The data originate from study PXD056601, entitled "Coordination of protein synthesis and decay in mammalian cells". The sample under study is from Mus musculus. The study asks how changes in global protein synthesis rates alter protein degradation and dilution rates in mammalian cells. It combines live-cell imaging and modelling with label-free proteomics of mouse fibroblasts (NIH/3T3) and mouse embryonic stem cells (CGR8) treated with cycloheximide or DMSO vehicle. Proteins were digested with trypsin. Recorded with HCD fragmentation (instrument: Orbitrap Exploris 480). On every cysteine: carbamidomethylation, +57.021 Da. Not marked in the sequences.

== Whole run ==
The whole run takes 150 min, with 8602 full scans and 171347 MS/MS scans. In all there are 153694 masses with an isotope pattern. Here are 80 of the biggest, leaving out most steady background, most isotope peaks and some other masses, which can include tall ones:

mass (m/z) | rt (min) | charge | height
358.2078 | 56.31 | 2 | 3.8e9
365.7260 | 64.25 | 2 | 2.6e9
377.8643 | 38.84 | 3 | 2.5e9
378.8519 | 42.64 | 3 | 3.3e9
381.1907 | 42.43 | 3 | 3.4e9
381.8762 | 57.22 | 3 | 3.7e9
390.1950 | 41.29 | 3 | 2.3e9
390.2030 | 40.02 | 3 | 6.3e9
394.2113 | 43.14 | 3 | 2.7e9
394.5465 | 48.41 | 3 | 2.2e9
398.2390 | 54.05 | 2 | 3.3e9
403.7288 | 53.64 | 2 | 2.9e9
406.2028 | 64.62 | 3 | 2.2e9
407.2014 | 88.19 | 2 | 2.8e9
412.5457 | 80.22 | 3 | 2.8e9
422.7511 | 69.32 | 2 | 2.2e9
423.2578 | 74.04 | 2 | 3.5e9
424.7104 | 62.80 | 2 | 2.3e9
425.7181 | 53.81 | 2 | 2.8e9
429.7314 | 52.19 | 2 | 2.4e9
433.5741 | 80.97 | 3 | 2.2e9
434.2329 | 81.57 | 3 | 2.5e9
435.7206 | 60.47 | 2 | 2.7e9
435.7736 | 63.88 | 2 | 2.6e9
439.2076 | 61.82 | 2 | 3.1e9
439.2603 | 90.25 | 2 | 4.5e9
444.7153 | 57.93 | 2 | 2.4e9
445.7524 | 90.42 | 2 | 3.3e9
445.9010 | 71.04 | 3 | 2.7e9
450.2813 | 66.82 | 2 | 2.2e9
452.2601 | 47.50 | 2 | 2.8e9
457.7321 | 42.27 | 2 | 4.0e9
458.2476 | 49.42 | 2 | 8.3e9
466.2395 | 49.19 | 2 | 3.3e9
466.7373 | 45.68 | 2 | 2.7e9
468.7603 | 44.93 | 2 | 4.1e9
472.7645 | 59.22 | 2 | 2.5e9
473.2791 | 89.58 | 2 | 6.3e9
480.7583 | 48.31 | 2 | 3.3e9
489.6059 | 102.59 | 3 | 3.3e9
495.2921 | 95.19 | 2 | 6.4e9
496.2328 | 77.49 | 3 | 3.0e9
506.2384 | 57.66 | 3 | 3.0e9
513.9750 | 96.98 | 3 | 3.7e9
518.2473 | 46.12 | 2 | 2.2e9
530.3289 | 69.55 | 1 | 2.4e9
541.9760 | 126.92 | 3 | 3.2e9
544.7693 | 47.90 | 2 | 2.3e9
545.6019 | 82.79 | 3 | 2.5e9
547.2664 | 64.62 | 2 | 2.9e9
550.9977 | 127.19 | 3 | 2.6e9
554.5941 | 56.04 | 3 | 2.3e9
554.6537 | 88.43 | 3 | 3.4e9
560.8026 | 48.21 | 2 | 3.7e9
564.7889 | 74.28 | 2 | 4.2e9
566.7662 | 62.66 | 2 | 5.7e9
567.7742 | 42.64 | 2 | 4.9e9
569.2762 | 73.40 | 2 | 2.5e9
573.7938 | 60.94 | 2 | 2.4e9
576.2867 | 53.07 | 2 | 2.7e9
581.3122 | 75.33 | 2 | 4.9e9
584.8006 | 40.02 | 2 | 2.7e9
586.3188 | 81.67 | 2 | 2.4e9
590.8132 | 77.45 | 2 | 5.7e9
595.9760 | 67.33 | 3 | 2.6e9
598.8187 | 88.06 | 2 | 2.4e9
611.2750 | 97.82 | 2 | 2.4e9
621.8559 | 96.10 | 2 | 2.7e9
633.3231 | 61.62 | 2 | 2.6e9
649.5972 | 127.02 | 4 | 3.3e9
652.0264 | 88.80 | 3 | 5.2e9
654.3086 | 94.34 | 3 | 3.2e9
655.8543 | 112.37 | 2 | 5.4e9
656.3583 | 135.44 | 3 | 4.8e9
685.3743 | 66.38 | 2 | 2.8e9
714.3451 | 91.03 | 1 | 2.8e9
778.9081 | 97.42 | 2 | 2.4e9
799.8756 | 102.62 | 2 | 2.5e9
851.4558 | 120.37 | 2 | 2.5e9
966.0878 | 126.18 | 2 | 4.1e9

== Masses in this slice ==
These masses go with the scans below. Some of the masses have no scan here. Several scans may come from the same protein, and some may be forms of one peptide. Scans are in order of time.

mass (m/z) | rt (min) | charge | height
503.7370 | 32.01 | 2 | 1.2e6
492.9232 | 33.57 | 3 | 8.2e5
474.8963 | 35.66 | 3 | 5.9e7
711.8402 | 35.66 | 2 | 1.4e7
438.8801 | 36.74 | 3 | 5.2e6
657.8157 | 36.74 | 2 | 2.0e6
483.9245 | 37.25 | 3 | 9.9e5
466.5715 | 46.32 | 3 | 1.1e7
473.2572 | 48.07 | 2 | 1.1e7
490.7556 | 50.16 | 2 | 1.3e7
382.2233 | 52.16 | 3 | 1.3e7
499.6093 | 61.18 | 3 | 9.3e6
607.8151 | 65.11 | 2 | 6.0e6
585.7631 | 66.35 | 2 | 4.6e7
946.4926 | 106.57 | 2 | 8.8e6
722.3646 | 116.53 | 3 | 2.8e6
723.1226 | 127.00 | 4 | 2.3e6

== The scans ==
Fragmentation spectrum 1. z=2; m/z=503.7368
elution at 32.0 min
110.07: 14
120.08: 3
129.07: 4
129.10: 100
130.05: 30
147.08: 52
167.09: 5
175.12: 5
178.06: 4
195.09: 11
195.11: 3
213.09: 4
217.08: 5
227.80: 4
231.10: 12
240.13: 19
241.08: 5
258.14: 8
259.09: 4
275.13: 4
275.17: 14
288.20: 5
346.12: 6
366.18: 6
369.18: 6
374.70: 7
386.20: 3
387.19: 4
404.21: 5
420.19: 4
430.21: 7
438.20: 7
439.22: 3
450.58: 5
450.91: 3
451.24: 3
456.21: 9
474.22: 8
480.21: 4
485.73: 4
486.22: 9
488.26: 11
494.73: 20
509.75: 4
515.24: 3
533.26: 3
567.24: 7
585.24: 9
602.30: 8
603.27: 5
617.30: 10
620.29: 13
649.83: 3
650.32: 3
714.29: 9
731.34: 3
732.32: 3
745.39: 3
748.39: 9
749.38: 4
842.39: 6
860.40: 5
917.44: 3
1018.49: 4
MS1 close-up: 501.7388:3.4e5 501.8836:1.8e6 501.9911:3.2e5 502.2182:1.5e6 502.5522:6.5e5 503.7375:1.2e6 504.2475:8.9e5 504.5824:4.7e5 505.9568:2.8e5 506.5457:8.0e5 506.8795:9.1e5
Peak identities:
- y2, 275.17
- y5, 620.29
- y7^2, 439.22
- b2, 258.14
- b3, 387.19
- b6, 732.32
- y1-H2O, 129.10
- y4-NH3, 474.22
- y5-NH3, 603.27
- y7-NH3, 860.40
- y7-H2O^2, 430.21
- b2-H2O, 240.13
- b3-H2O, 369.18
- b6-H2O, 714.29
- parent-H2O^2, 494.73
- int. EES, 346.12
Match: EKEEESQK
Match confidence: good
Lower-ranked matches: EKEESEQK (speculative)
The peaks leave doubt about the order of one residue pair.
Source protein: Uveal autoantigen with coiled-coil domains and ankyrin repeats (Uaca, Q8CGB3)

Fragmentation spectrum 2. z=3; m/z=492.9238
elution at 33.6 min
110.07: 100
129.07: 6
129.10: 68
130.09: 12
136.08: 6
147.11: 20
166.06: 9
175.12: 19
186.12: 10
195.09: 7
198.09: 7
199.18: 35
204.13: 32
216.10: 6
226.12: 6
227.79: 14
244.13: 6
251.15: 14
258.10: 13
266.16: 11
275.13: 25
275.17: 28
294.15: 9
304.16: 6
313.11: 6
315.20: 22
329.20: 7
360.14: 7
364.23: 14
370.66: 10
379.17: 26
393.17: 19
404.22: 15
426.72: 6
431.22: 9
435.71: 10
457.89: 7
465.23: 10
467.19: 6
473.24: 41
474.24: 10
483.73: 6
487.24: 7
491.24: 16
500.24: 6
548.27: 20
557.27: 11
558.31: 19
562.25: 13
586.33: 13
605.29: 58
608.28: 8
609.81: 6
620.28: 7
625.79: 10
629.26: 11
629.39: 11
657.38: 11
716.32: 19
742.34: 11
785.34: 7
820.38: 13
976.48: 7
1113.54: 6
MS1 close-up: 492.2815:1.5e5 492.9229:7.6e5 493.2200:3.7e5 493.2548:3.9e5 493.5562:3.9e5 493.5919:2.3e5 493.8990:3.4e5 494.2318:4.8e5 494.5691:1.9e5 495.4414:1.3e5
Peak identities:
- y1, 147.11
- y2, 204.13
- y3, 275.17
- y4, 404.22
- y5, 491.24
- y6, 548.27
- y7, 605.29
- y9, 820.38
- y11, 976.48
- y12, 1113.54
- y12^2, 557.27
- y13^2, 625.79
- b3, 364.23
- b4^2, 251.15
- b5, 558.31
- b6, 657.38
- b6^2, 329.20
- y1-H2O, 129.10
- y1-NH3, 130.09
- y2-H2O, 186.12
- y5-H2O, 473.24
- y8-NH3, 716.32
- a2, 199.18
- a6, 629.39
- parent-NH3^3, 487.24
- int. AG, 129.07
- int. HG, 195.09
- int. SQ-H2O, 198.09
- int. SQ, 216.10
- int. GVS-H2O, 226.12
- int. GVS, 244.13
- int. HHGV, 431.22
- imm H, 110.07
Match: IIHHGVSQGGSEAGK
Match confidence: firm
Source protein: Suprabasin (Sbsn, Q8CIT9)

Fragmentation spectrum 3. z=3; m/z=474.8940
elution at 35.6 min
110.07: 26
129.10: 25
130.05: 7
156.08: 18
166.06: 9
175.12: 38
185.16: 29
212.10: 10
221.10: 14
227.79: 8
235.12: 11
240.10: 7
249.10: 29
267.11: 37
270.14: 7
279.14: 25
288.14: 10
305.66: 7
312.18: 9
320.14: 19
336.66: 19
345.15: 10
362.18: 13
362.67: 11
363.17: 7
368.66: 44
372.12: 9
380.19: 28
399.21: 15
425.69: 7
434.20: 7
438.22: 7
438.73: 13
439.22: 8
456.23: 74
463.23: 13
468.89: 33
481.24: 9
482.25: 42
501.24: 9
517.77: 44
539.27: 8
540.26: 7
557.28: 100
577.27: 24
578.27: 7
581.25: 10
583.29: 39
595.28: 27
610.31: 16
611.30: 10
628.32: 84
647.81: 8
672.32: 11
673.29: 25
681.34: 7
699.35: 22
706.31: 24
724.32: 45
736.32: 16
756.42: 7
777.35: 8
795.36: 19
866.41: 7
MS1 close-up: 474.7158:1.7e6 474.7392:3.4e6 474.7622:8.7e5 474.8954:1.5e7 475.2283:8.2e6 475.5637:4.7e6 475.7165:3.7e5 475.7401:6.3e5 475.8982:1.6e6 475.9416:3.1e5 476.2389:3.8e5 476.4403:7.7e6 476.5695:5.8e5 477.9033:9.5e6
Peak identities:
- y1, 175.12
- y2, 312.18
- y3, 399.21
- y4, 456.23
- y5, 557.28
- y5^2, 279.14
- y6, 628.32
- y7, 699.35
- b2, 267.11
- b3, 380.19
- b4, 481.24
- b5, 595.28
- b6, 724.32
- b6^2, 362.67
- b7, 795.36
- b8, 866.41
- y4-H2O, 438.22
- y5-H2O, 539.27
- y5-H2O^2, 270.14
- y6-H2O, 610.31
- y6-H2O^2, 305.66
- y7-H2O, 681.34
- b2-H2O, 249.10
- b3-H2O, 362.18
- b4-H2O, 463.23
- b5-H2O, 577.27
- b6-H2O, 706.31
- b7-H2O, 777.35
- parent-H2O^3, 468.89
- imm H, 110.07
Match: EHLTNEAATGSHR
Match confidence: firm
Source protein: Uveal autoantigen with coiled-coil domains and ankyrin repeats (Uaca, Q8CGB3)

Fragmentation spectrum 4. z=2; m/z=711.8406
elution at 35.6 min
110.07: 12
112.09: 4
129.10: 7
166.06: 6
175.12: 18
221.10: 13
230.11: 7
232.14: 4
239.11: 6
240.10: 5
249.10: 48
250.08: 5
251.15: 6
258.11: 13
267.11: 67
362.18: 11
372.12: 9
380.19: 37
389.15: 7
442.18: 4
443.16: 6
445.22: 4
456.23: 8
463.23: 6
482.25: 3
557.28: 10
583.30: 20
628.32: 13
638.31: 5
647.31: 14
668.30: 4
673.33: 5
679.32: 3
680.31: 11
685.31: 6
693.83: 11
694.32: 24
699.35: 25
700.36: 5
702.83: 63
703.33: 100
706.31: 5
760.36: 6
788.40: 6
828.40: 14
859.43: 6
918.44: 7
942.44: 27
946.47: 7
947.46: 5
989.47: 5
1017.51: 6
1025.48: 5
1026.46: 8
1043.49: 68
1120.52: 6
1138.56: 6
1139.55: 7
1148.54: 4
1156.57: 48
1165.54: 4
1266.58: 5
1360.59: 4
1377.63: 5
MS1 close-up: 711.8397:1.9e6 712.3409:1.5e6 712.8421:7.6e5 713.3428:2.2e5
Same neutral mass as scan 3, in a different charge state and at about the same time. Shared peaks include that scan's b2, b3, y1, y4, y5, y6 and y7.
Peak identities:
- y1, 175.12
- y4, 456.23
- y5, 557.28
- y6, 628.32
- y7, 699.35
- y8, 828.40
- y9, 942.44
- y10, 1043.49
- y11, 1156.57
- y12^2, 647.31
- b2, 267.11
- b3, 380.19
- y10-H2O, 1025.48
- y10-NH3, 1026.46
- y11-H2O, 1138.56
- y11-NH3, 1139.55
- y12-H2O^2, 638.31
- b2-H2O, 249.10
- b3-H2O, 362.18
- b4-H2O, 463.23
- b6-H2O, 706.31
- a2, 239.11
- parent-H2O^2, 702.83
- parent-NH3^2, 703.33
- int. ATG, 230.11
- int. HL, 251.15
- imm H, 110.07
- imm R-NH3, 112.09
Match: EHLTNEAATGSHR
Match confidence: firm
Source protein: Uveal autoantigen with coiled-coil domains and ankyrin repeats (Uaca, Q8CGB3)

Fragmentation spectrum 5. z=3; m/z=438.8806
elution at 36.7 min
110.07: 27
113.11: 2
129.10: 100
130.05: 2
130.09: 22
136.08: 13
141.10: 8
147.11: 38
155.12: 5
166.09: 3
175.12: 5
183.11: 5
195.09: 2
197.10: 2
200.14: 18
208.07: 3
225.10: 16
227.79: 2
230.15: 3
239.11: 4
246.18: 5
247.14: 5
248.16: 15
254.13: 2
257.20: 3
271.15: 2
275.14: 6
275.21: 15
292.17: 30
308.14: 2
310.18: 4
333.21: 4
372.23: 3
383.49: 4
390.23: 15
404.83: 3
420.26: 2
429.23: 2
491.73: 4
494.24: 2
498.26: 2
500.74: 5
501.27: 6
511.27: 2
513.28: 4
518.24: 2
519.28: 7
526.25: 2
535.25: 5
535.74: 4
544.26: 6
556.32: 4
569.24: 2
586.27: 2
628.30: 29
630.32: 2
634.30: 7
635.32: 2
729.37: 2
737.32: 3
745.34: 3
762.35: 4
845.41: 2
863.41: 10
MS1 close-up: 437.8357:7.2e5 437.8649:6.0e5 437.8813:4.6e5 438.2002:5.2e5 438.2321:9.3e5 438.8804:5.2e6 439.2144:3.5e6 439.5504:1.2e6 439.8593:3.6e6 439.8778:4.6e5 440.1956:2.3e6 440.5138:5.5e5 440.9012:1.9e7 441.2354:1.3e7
Peak identities:
- y1, 147.11
- y2, 246.18
- y3, 333.21
- y4, 390.23
- y6, 634.30
- y8, 863.41
- y9^2, 500.74
- y10^2, 544.26
- y1-H2O, 129.10
- y1-NH3, 130.09
- y4-H2O, 372.23
- y5-H2O, 501.27
- y7-NH3, 745.34
- y9-H2O^2, 491.73
- y10-H2O^2, 535.25
- y10-NH3^2, 535.74
- a2, 200.14
- imm H, 110.07
Match: NLSHTQDEGSVK
Match confidence: firm
Source protein: Uveal autoantigen with coiled-coil domains and ankyrin repeats (Uaca, Q8CGB3)

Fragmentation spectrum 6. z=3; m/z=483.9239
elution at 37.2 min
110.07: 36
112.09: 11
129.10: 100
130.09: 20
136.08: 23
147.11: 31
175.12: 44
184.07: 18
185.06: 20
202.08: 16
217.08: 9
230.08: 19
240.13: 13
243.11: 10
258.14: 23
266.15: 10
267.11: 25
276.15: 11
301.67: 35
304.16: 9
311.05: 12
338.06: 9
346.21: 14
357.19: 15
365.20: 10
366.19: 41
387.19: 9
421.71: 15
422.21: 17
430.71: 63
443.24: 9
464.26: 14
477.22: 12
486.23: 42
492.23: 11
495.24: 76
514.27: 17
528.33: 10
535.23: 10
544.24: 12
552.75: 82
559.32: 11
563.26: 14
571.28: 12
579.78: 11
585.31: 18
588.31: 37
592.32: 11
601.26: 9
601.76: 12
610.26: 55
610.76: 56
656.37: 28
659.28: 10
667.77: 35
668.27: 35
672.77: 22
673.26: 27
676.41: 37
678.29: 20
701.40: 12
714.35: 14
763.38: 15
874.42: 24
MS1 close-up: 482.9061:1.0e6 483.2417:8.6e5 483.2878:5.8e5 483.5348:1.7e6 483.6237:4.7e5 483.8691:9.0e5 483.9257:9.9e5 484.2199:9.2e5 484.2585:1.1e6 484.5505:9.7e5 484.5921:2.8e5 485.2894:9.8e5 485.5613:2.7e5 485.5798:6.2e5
Peak identities:
- y1, 147.11
- y3, 346.21
- y5, 588.31
- b4, 365.20
- b5, 464.26
- b6, 592.32
- b8, 763.38
- y1-H2O, 129.10
- y1-NH3, 130.09
- y2-NH3, 258.14
- y5-NH3, 571.28
- imm H, 110.07
Match: VAHGVQNGVNQAQK
Match confidence: firm
Source protein: Suprabasin (Sbsn, Q8CIT9)

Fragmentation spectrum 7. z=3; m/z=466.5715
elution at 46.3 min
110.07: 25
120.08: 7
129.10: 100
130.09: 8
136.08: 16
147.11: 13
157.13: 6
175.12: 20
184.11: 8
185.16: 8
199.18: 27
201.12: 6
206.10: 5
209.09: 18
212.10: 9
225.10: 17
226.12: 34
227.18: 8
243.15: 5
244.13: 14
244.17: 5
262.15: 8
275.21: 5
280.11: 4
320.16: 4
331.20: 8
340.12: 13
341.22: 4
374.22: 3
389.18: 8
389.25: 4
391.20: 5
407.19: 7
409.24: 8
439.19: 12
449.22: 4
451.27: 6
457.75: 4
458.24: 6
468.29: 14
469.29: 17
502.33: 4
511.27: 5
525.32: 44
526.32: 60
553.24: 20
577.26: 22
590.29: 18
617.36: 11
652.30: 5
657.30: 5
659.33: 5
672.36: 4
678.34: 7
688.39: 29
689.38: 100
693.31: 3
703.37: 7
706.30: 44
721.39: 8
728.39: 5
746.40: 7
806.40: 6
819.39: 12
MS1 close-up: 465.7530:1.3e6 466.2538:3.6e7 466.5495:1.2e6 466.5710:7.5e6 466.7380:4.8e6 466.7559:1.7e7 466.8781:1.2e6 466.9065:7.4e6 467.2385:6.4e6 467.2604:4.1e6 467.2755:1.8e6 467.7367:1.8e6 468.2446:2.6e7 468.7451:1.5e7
Peak identities:
- y1, 147.11
- y2, 275.21
- y3, 389.25
- y4, 502.33
- y5, 617.36
- y6, 746.40
- b2, 225.10
- b3, 340.12
- b4, 439.19
- b5, 553.24
- b6, 652.30
- y1-H2O, 129.10
- y1-NH3, 130.09
- y6-H2O, 728.39
- imm H, 110.07
Match: SHDVNVEDLNKK
Match confidence: firm
Source protein: Uveal autoantigen with coiled-coil domains and ankyrin repeats (Uaca, Q8CGB3)

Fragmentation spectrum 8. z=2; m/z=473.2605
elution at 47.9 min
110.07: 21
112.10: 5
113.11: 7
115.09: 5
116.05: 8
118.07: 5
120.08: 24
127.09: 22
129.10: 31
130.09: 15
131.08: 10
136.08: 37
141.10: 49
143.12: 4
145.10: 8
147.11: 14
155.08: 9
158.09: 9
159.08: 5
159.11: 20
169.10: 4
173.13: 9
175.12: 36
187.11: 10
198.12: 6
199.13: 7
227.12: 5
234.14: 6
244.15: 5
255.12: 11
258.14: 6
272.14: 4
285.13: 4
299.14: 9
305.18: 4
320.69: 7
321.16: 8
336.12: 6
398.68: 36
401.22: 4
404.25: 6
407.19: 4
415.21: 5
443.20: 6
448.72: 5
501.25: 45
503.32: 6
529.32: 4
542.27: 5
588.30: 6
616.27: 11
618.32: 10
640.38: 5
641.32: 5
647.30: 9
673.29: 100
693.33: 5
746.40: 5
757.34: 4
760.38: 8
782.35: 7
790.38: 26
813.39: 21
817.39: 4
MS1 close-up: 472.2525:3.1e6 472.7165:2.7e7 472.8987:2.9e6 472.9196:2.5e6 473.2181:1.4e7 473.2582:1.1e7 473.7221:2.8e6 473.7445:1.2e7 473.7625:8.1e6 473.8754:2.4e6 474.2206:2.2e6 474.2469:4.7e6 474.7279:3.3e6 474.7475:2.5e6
Peak identities:
- y1, 147.11
- y2, 234.14
- y3, 305.18
- y4, 404.25
- y5, 503.32
- y6, 640.38
- y6^2, 320.69
- b2, 159.08
- b4, 443.20
- b5, 542.27
- y1-H2O, 129.10
- y1-NH3, 130.09
- a2, 131.08
- a4, 415.21
- imm H, 110.07
- imm F, 120.08
Match: SAFHVVASK
Match confidence: firm
Source protein: Uveal autoantigen with coiled-coil domains and ankyrin repeats (Uaca, Q8CGB3)

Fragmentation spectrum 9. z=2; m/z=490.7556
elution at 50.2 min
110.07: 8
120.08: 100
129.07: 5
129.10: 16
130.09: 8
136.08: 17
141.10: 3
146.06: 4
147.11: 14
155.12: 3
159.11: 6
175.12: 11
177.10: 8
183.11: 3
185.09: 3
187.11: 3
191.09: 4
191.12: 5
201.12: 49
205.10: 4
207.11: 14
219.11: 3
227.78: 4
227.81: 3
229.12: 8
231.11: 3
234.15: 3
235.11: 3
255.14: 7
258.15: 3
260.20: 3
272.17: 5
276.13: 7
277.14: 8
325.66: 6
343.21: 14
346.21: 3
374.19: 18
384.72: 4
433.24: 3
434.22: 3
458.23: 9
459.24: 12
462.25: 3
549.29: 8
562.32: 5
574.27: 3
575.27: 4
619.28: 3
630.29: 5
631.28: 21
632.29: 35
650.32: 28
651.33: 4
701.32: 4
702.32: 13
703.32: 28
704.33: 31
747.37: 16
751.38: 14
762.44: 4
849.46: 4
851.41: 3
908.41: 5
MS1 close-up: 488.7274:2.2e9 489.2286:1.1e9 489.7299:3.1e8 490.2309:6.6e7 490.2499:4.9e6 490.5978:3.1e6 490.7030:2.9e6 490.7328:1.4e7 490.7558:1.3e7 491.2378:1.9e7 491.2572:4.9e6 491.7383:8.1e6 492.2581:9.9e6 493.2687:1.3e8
Peak identities:
- y1, 147.11
- y2, 260.20
- y5, 562.32
- y7, 762.44
- y8, 849.46
- y1-H2O, 129.10
- y1-NH3, 130.09
- a2, 191.09
Match: MSTVSQSLK
Match confidence: good
Source protein: Uveal autoantigen with coiled-coil domains and ankyrin repeats (Uaca, Q8CGB3)

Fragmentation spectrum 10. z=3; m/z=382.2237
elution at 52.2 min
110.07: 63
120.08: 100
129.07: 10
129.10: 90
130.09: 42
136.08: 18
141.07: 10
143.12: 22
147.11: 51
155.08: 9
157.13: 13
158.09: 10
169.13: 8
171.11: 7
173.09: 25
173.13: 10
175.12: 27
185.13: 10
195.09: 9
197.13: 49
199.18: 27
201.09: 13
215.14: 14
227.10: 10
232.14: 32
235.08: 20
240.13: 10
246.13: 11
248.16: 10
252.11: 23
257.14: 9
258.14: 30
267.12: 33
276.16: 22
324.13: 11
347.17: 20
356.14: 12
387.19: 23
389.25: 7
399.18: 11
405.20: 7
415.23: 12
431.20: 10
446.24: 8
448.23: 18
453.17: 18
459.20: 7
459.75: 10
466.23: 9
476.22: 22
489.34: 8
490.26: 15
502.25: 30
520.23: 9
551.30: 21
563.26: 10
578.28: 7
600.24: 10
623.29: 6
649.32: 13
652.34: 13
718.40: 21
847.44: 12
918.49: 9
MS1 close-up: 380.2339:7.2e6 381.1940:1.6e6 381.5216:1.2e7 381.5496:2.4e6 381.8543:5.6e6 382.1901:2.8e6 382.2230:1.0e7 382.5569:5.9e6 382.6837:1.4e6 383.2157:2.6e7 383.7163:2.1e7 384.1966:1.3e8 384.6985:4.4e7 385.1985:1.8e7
Peak identities:
- y1, 147.11
- y2, 248.16
- y4, 489.34
- y6, 718.40
- y7, 847.44
- y8, 918.49
- y8^2, 459.75
- y1-H2O, 129.10
- y1-NH3, 130.09
- y7-H2O^2, 415.23
- a2, 199.18
Match: LLAENDKLTK
Match confidence: firm
Source protein: Uveal autoantigen with coiled-coil domains and ankyrin repeats (Uaca, Q8CGB3)

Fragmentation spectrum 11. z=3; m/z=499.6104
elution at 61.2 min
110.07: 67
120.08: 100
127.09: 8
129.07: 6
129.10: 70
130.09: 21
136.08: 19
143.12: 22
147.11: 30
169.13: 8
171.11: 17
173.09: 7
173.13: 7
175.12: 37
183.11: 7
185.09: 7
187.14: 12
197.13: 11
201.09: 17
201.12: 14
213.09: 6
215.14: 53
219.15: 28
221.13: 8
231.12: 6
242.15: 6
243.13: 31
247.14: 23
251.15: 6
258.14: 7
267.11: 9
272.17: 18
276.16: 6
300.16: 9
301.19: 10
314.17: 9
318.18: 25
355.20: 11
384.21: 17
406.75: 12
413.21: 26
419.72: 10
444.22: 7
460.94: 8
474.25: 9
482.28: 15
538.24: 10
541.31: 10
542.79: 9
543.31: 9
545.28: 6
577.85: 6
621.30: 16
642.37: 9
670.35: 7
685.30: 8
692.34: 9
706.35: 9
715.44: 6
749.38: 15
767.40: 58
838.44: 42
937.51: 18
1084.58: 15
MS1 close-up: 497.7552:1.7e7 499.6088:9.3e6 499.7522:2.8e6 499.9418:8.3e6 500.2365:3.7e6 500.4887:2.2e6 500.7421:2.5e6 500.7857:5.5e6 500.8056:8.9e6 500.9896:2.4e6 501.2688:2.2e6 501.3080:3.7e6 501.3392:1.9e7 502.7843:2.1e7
Peak identities:
- y1, 147.11
- y2, 276.16
- y3, 413.21
- y4, 541.31
- y5, 670.35
- y6, 767.40
- y6^2, 384.21
- y7, 838.44
- y7^2, 419.72
- y8, 937.51
- y9, 1084.58
- y9^2, 542.79
- b2, 243.13
- b3, 314.17
- y1-H2O, 129.10
- y1-NH3, 130.09
- y2-H2O, 258.14
- a2, 215.14
- int. AV-CO, 143.12
- int. AV, 171.11
- int. EA-CO, 173.09
- int. EA, 201.09
- int. VF-CO, 219.15
- int. VF, 247.14
- int. HE, 267.11
- int. EAV, 300.16
- int. AVF, 318.18
- int. PEK, 355.20
- int. PEKHE, 621.30
- imm H, 110.07
- imm F, 120.08
Match: LEAVFVAPEKHEK
Match confidence: firm
Source protein: Uveal autoantigen with coiled-coil domains and ankyrin repeats (Uaca, Q8CGB3)

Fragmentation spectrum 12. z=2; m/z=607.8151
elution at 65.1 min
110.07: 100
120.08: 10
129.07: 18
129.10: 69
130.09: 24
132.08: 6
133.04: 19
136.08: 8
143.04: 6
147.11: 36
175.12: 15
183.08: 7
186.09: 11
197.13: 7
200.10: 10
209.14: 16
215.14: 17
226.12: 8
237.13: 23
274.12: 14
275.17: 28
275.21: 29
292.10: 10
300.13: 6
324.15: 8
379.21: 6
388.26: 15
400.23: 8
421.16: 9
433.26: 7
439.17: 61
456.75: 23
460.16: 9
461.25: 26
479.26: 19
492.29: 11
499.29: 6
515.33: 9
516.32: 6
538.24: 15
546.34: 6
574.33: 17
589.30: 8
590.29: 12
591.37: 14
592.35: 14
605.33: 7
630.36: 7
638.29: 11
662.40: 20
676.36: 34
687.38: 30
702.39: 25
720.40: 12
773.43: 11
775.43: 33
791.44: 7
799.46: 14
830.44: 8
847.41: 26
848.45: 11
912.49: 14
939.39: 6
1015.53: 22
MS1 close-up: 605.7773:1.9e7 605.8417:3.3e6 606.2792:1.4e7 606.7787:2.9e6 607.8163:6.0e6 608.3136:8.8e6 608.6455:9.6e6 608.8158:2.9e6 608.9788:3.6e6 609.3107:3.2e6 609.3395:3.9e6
Peak identities:
- y1, 175.12
- y4, 515.33
- y5, 662.40
- y6, 799.46
- y6^2, 400.23
- y8, 1015.53
- b2, 200.10
- b2-NH3, 183.08
- imm H, 110.07
- imm F, 120.08
Match: AQSEHFINLR
Match confidence: firm
Source protein: Calpain-1 catalytic subunit (Capn1, O35350)
Further peaks fit a co-eluting peptide: EIVHIQAGQCGNQIGAK, 3+, precursor 608.31. Ions: y1 147.11, y3 275.17, y4 388.26, b4 479.26, y5 516.32, b5 592.35, y7 687.38, b6 720.40, b7 791.44, y8 847.41

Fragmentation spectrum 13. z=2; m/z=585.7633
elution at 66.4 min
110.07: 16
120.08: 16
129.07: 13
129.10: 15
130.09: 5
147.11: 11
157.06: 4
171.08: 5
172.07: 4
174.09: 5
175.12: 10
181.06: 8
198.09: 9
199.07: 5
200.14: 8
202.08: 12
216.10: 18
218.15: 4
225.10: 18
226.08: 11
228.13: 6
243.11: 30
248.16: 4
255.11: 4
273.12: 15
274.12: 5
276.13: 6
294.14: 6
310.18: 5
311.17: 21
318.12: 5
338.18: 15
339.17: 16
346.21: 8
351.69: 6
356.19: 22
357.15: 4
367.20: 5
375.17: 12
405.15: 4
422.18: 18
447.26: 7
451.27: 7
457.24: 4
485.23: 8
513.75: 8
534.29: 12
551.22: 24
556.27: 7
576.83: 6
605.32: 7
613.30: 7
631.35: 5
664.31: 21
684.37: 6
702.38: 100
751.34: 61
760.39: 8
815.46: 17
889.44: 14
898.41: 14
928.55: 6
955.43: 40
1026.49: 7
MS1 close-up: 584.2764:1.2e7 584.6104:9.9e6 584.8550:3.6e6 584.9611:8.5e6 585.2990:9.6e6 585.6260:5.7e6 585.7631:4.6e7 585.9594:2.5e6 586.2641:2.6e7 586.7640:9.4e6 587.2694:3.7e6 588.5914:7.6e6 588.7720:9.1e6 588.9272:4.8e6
Peak identities:
- y1, 175.12
- y3, 422.18
- y4, 551.22
- y5, 664.31
- y6, 751.34
- y7, 898.41
- y8, 955.43
- b2, 216.10
- b3, 273.12
- y2-NH3, 318.12
- y3-NH3, 405.15
- b2-H2O, 198.09
- b2-NH3, 199.07
- b3-H2O, 255.11
- imm F, 120.08
Match: TNGFSLESCR
Match confidence: firm
Source protein: Calpain-1 catalytic subunit (Capn1, O35350)

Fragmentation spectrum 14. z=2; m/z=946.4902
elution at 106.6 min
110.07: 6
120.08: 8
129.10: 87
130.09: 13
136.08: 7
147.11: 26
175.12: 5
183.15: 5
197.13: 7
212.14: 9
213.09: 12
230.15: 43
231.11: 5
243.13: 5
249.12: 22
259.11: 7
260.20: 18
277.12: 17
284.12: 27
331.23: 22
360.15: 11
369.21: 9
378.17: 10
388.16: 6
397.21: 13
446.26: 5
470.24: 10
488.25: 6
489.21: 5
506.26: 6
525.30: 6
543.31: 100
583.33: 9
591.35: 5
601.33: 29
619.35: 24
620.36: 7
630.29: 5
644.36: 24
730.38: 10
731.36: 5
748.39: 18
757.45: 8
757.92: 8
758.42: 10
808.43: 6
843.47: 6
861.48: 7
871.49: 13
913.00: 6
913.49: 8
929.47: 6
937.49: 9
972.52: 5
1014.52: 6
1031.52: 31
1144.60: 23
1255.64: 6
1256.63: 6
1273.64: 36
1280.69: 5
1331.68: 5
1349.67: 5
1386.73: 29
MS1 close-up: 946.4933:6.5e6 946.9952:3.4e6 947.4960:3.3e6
Peak identities:
- y1, 147.11
- y2, 260.20
- y3, 331.23
- y4, 446.26
- y5, 543.31
- y6, 644.36
- y7, 757.45
- y8, 871.49
- y9, 1031.52
- y10, 1144.60
- y11, 1273.64
- y12, 1386.73
- y13^2, 757.92
- y14^2, 808.43
- b2, 277.12
- b3, 378.17
- b4, 506.26
- b5, 619.35
- b6, 748.39
- b7, 861.48
- b11, 1349.67
- y1-H2O, 129.10
- y1-NH3, 130.09
- y5-H2O, 525.30
- y11-H2O, 1255.64
- y11-NH3, 1256.63
- b2-H2O, 259.11
- b3-H2O, 360.15
- b4-H2O, 488.25
- b5-H2O, 601.33
- b6-H2O, 730.38
- b6-NH3, 731.36
- b7-H2O, 843.47
- a2, 249.12
- parent-H2O^2, 937.49
- int. TK-H2O, 212.14
- int. PD, 213.09
- int. TK, 230.15
- int. LE, 243.13
- int. PDA, 284.12
- int. ICN, 388.16
- int. PDAL, 397.21
- int. CNLT, 489.21
- imm F, 120.08
- y13^2 M+1, 758.42
Match: EFTKLEICNLTPDALK
Match confidence: firm
Source protein: Calpain-1 catalytic subunit (Capn1, O35350)

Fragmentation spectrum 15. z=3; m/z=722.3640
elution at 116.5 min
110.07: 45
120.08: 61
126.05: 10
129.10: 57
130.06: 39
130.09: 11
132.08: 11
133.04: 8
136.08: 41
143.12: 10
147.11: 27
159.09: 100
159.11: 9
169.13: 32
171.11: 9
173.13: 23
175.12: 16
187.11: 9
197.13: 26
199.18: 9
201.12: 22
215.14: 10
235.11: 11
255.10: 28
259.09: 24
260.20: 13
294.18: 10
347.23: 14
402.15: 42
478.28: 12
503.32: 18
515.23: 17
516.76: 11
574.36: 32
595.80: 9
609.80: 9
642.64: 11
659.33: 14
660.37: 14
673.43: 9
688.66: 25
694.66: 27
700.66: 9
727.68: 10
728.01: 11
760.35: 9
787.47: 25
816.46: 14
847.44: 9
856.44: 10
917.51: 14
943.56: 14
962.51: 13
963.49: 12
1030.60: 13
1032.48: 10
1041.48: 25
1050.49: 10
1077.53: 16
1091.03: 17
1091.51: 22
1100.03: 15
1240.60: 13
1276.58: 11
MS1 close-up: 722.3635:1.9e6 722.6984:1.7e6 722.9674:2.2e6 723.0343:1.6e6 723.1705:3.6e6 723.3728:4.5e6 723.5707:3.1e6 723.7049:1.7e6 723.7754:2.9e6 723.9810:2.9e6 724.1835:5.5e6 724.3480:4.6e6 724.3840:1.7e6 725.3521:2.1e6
Peak identities:
- y1, 147.11
- y6, 660.37
- y8, 816.46
- y9, 917.51
- y10, 1077.53
- y11, 1240.60
- b3, 402.15
- b4, 515.23
- y1-H2O, 129.10
- y1-NH3, 130.09
- b2-H2O, 255.10
- imm C(cam), 133.04
- imm Y, 136.08
Match: [Acetyl]-TEELITPVYCTGVSAQVQK
Match confidence: good
Source protein: Calpain-1 catalytic subunit (Capn1, O35350)
Further peaks fit a co-eluting peptide: LGVHALSCHGWVLGEHGDSSVPVWSGVNVAGVSLK, 5+, precursor 722.97. Ions: b2 171.11, y2 260.20, y3 347.23, b5 478.28, y6 574.36, y7 673.43, y8 787.47, y11 1030.60

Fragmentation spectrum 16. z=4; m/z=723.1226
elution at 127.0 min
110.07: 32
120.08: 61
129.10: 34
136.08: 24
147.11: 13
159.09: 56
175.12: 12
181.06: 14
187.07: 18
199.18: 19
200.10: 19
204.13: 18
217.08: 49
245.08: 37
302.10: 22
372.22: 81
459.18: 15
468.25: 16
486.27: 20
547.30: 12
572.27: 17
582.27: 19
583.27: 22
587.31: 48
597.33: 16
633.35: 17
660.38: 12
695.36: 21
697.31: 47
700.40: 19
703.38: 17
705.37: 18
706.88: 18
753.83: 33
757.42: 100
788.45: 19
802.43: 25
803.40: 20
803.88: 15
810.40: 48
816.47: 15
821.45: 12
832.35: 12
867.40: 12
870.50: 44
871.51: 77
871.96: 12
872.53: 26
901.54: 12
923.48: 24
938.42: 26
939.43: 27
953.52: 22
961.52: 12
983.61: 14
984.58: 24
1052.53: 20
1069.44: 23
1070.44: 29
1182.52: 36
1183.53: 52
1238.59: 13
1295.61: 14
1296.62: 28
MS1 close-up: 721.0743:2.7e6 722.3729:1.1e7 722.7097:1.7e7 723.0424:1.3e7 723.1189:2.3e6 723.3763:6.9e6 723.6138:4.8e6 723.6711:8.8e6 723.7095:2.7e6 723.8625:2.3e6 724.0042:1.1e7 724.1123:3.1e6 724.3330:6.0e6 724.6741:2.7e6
Peak identities:
- y1, 175.12
- y4, 547.30
- y5, 660.38
- y6, 788.45
- y7, 901.54
- y15^2, 871.96
- b14^2, 753.83
- b16^2, 867.40
- imm H, 110.07
Match: THLLSAAQGHMDEDVQAALLQIIQMR
Match confidence: good
Source protein: Uveal autoantigen with coiled-coil domains and ankyrin repeats (Uaca, Q8CGB3)
Further peaks fit a co-eluting peptide: DEGWLAEHMLILGITNPAGK, 3+, precursor 722.37. Ions: y1 147.11, y2 204.13, b2 245.08, b3 302.10, y4 372.22, y6 587.31, y7 700.40, y8 757.42, y9 870.50, b9 1069.44, b10 1182.52, b11 1295.61

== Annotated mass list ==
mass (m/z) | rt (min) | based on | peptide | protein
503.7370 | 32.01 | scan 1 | EKEEESQK | Uaca
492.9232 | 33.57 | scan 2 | IIHHGVSQGGSEAGK | Sbsn
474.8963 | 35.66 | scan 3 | EHLTNEAATGSHR | Uaca
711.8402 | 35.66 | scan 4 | EHLTNEAATGSHR | Uaca
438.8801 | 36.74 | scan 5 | NLSHTQDEGSVK | Uaca
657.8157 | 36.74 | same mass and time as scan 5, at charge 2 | NLSHTQDEGSVK | Uaca
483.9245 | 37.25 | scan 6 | VAHGVQNGVNQAQK | Sbsn
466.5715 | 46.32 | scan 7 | SHDVNVEDLNKK | Uaca
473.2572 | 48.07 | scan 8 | SAFHVVASK | Uaca
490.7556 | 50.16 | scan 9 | MSTVSQSLK | Uaca
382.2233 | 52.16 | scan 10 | LLAENDKLTK | Uaca
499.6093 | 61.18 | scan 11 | LEAVFVAPEKHEK | Uaca
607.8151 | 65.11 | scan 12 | AQSEHFINLR | Capn1
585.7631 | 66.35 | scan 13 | TNGFSLESCR | Capn1
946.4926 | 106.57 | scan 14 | EFTKLEICNLTPDALK | Capn1
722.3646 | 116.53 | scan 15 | [Acetyl]-TEELITPVYCTGVSAQVQK | Capn1
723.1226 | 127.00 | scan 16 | THLLSAAQGHMDEDVQAALLQIIQMR | Uaca

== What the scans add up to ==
- Scans 1, 3, 4, 5, 7, 8, 9, 10, 11 and 16: 9 peptides of Uveal autoantigen with coiled-coil domains and ankyrin repeats (Uaca, Q8CGB3). These scans cover residues 72-80, 278-289, 530-542, 758-769, 787-796, 801-813, 934-942, 1191-1198 and 1381-1406 of its 1411 residues.
- Scans 2 and 6: 2 peptides of Suprabasin (Sbsn, Q8CIT9). These scans cover residues 126-140 and 493-506 of its 700 residues.
- Scans 12, 13, 14 and 15: 4 peptides of Calpain-1 catalytic subunit (Capn1, O35350). These scans cover residues 2-20, 344-359, 471-480 and 581-590 of its 713 residues.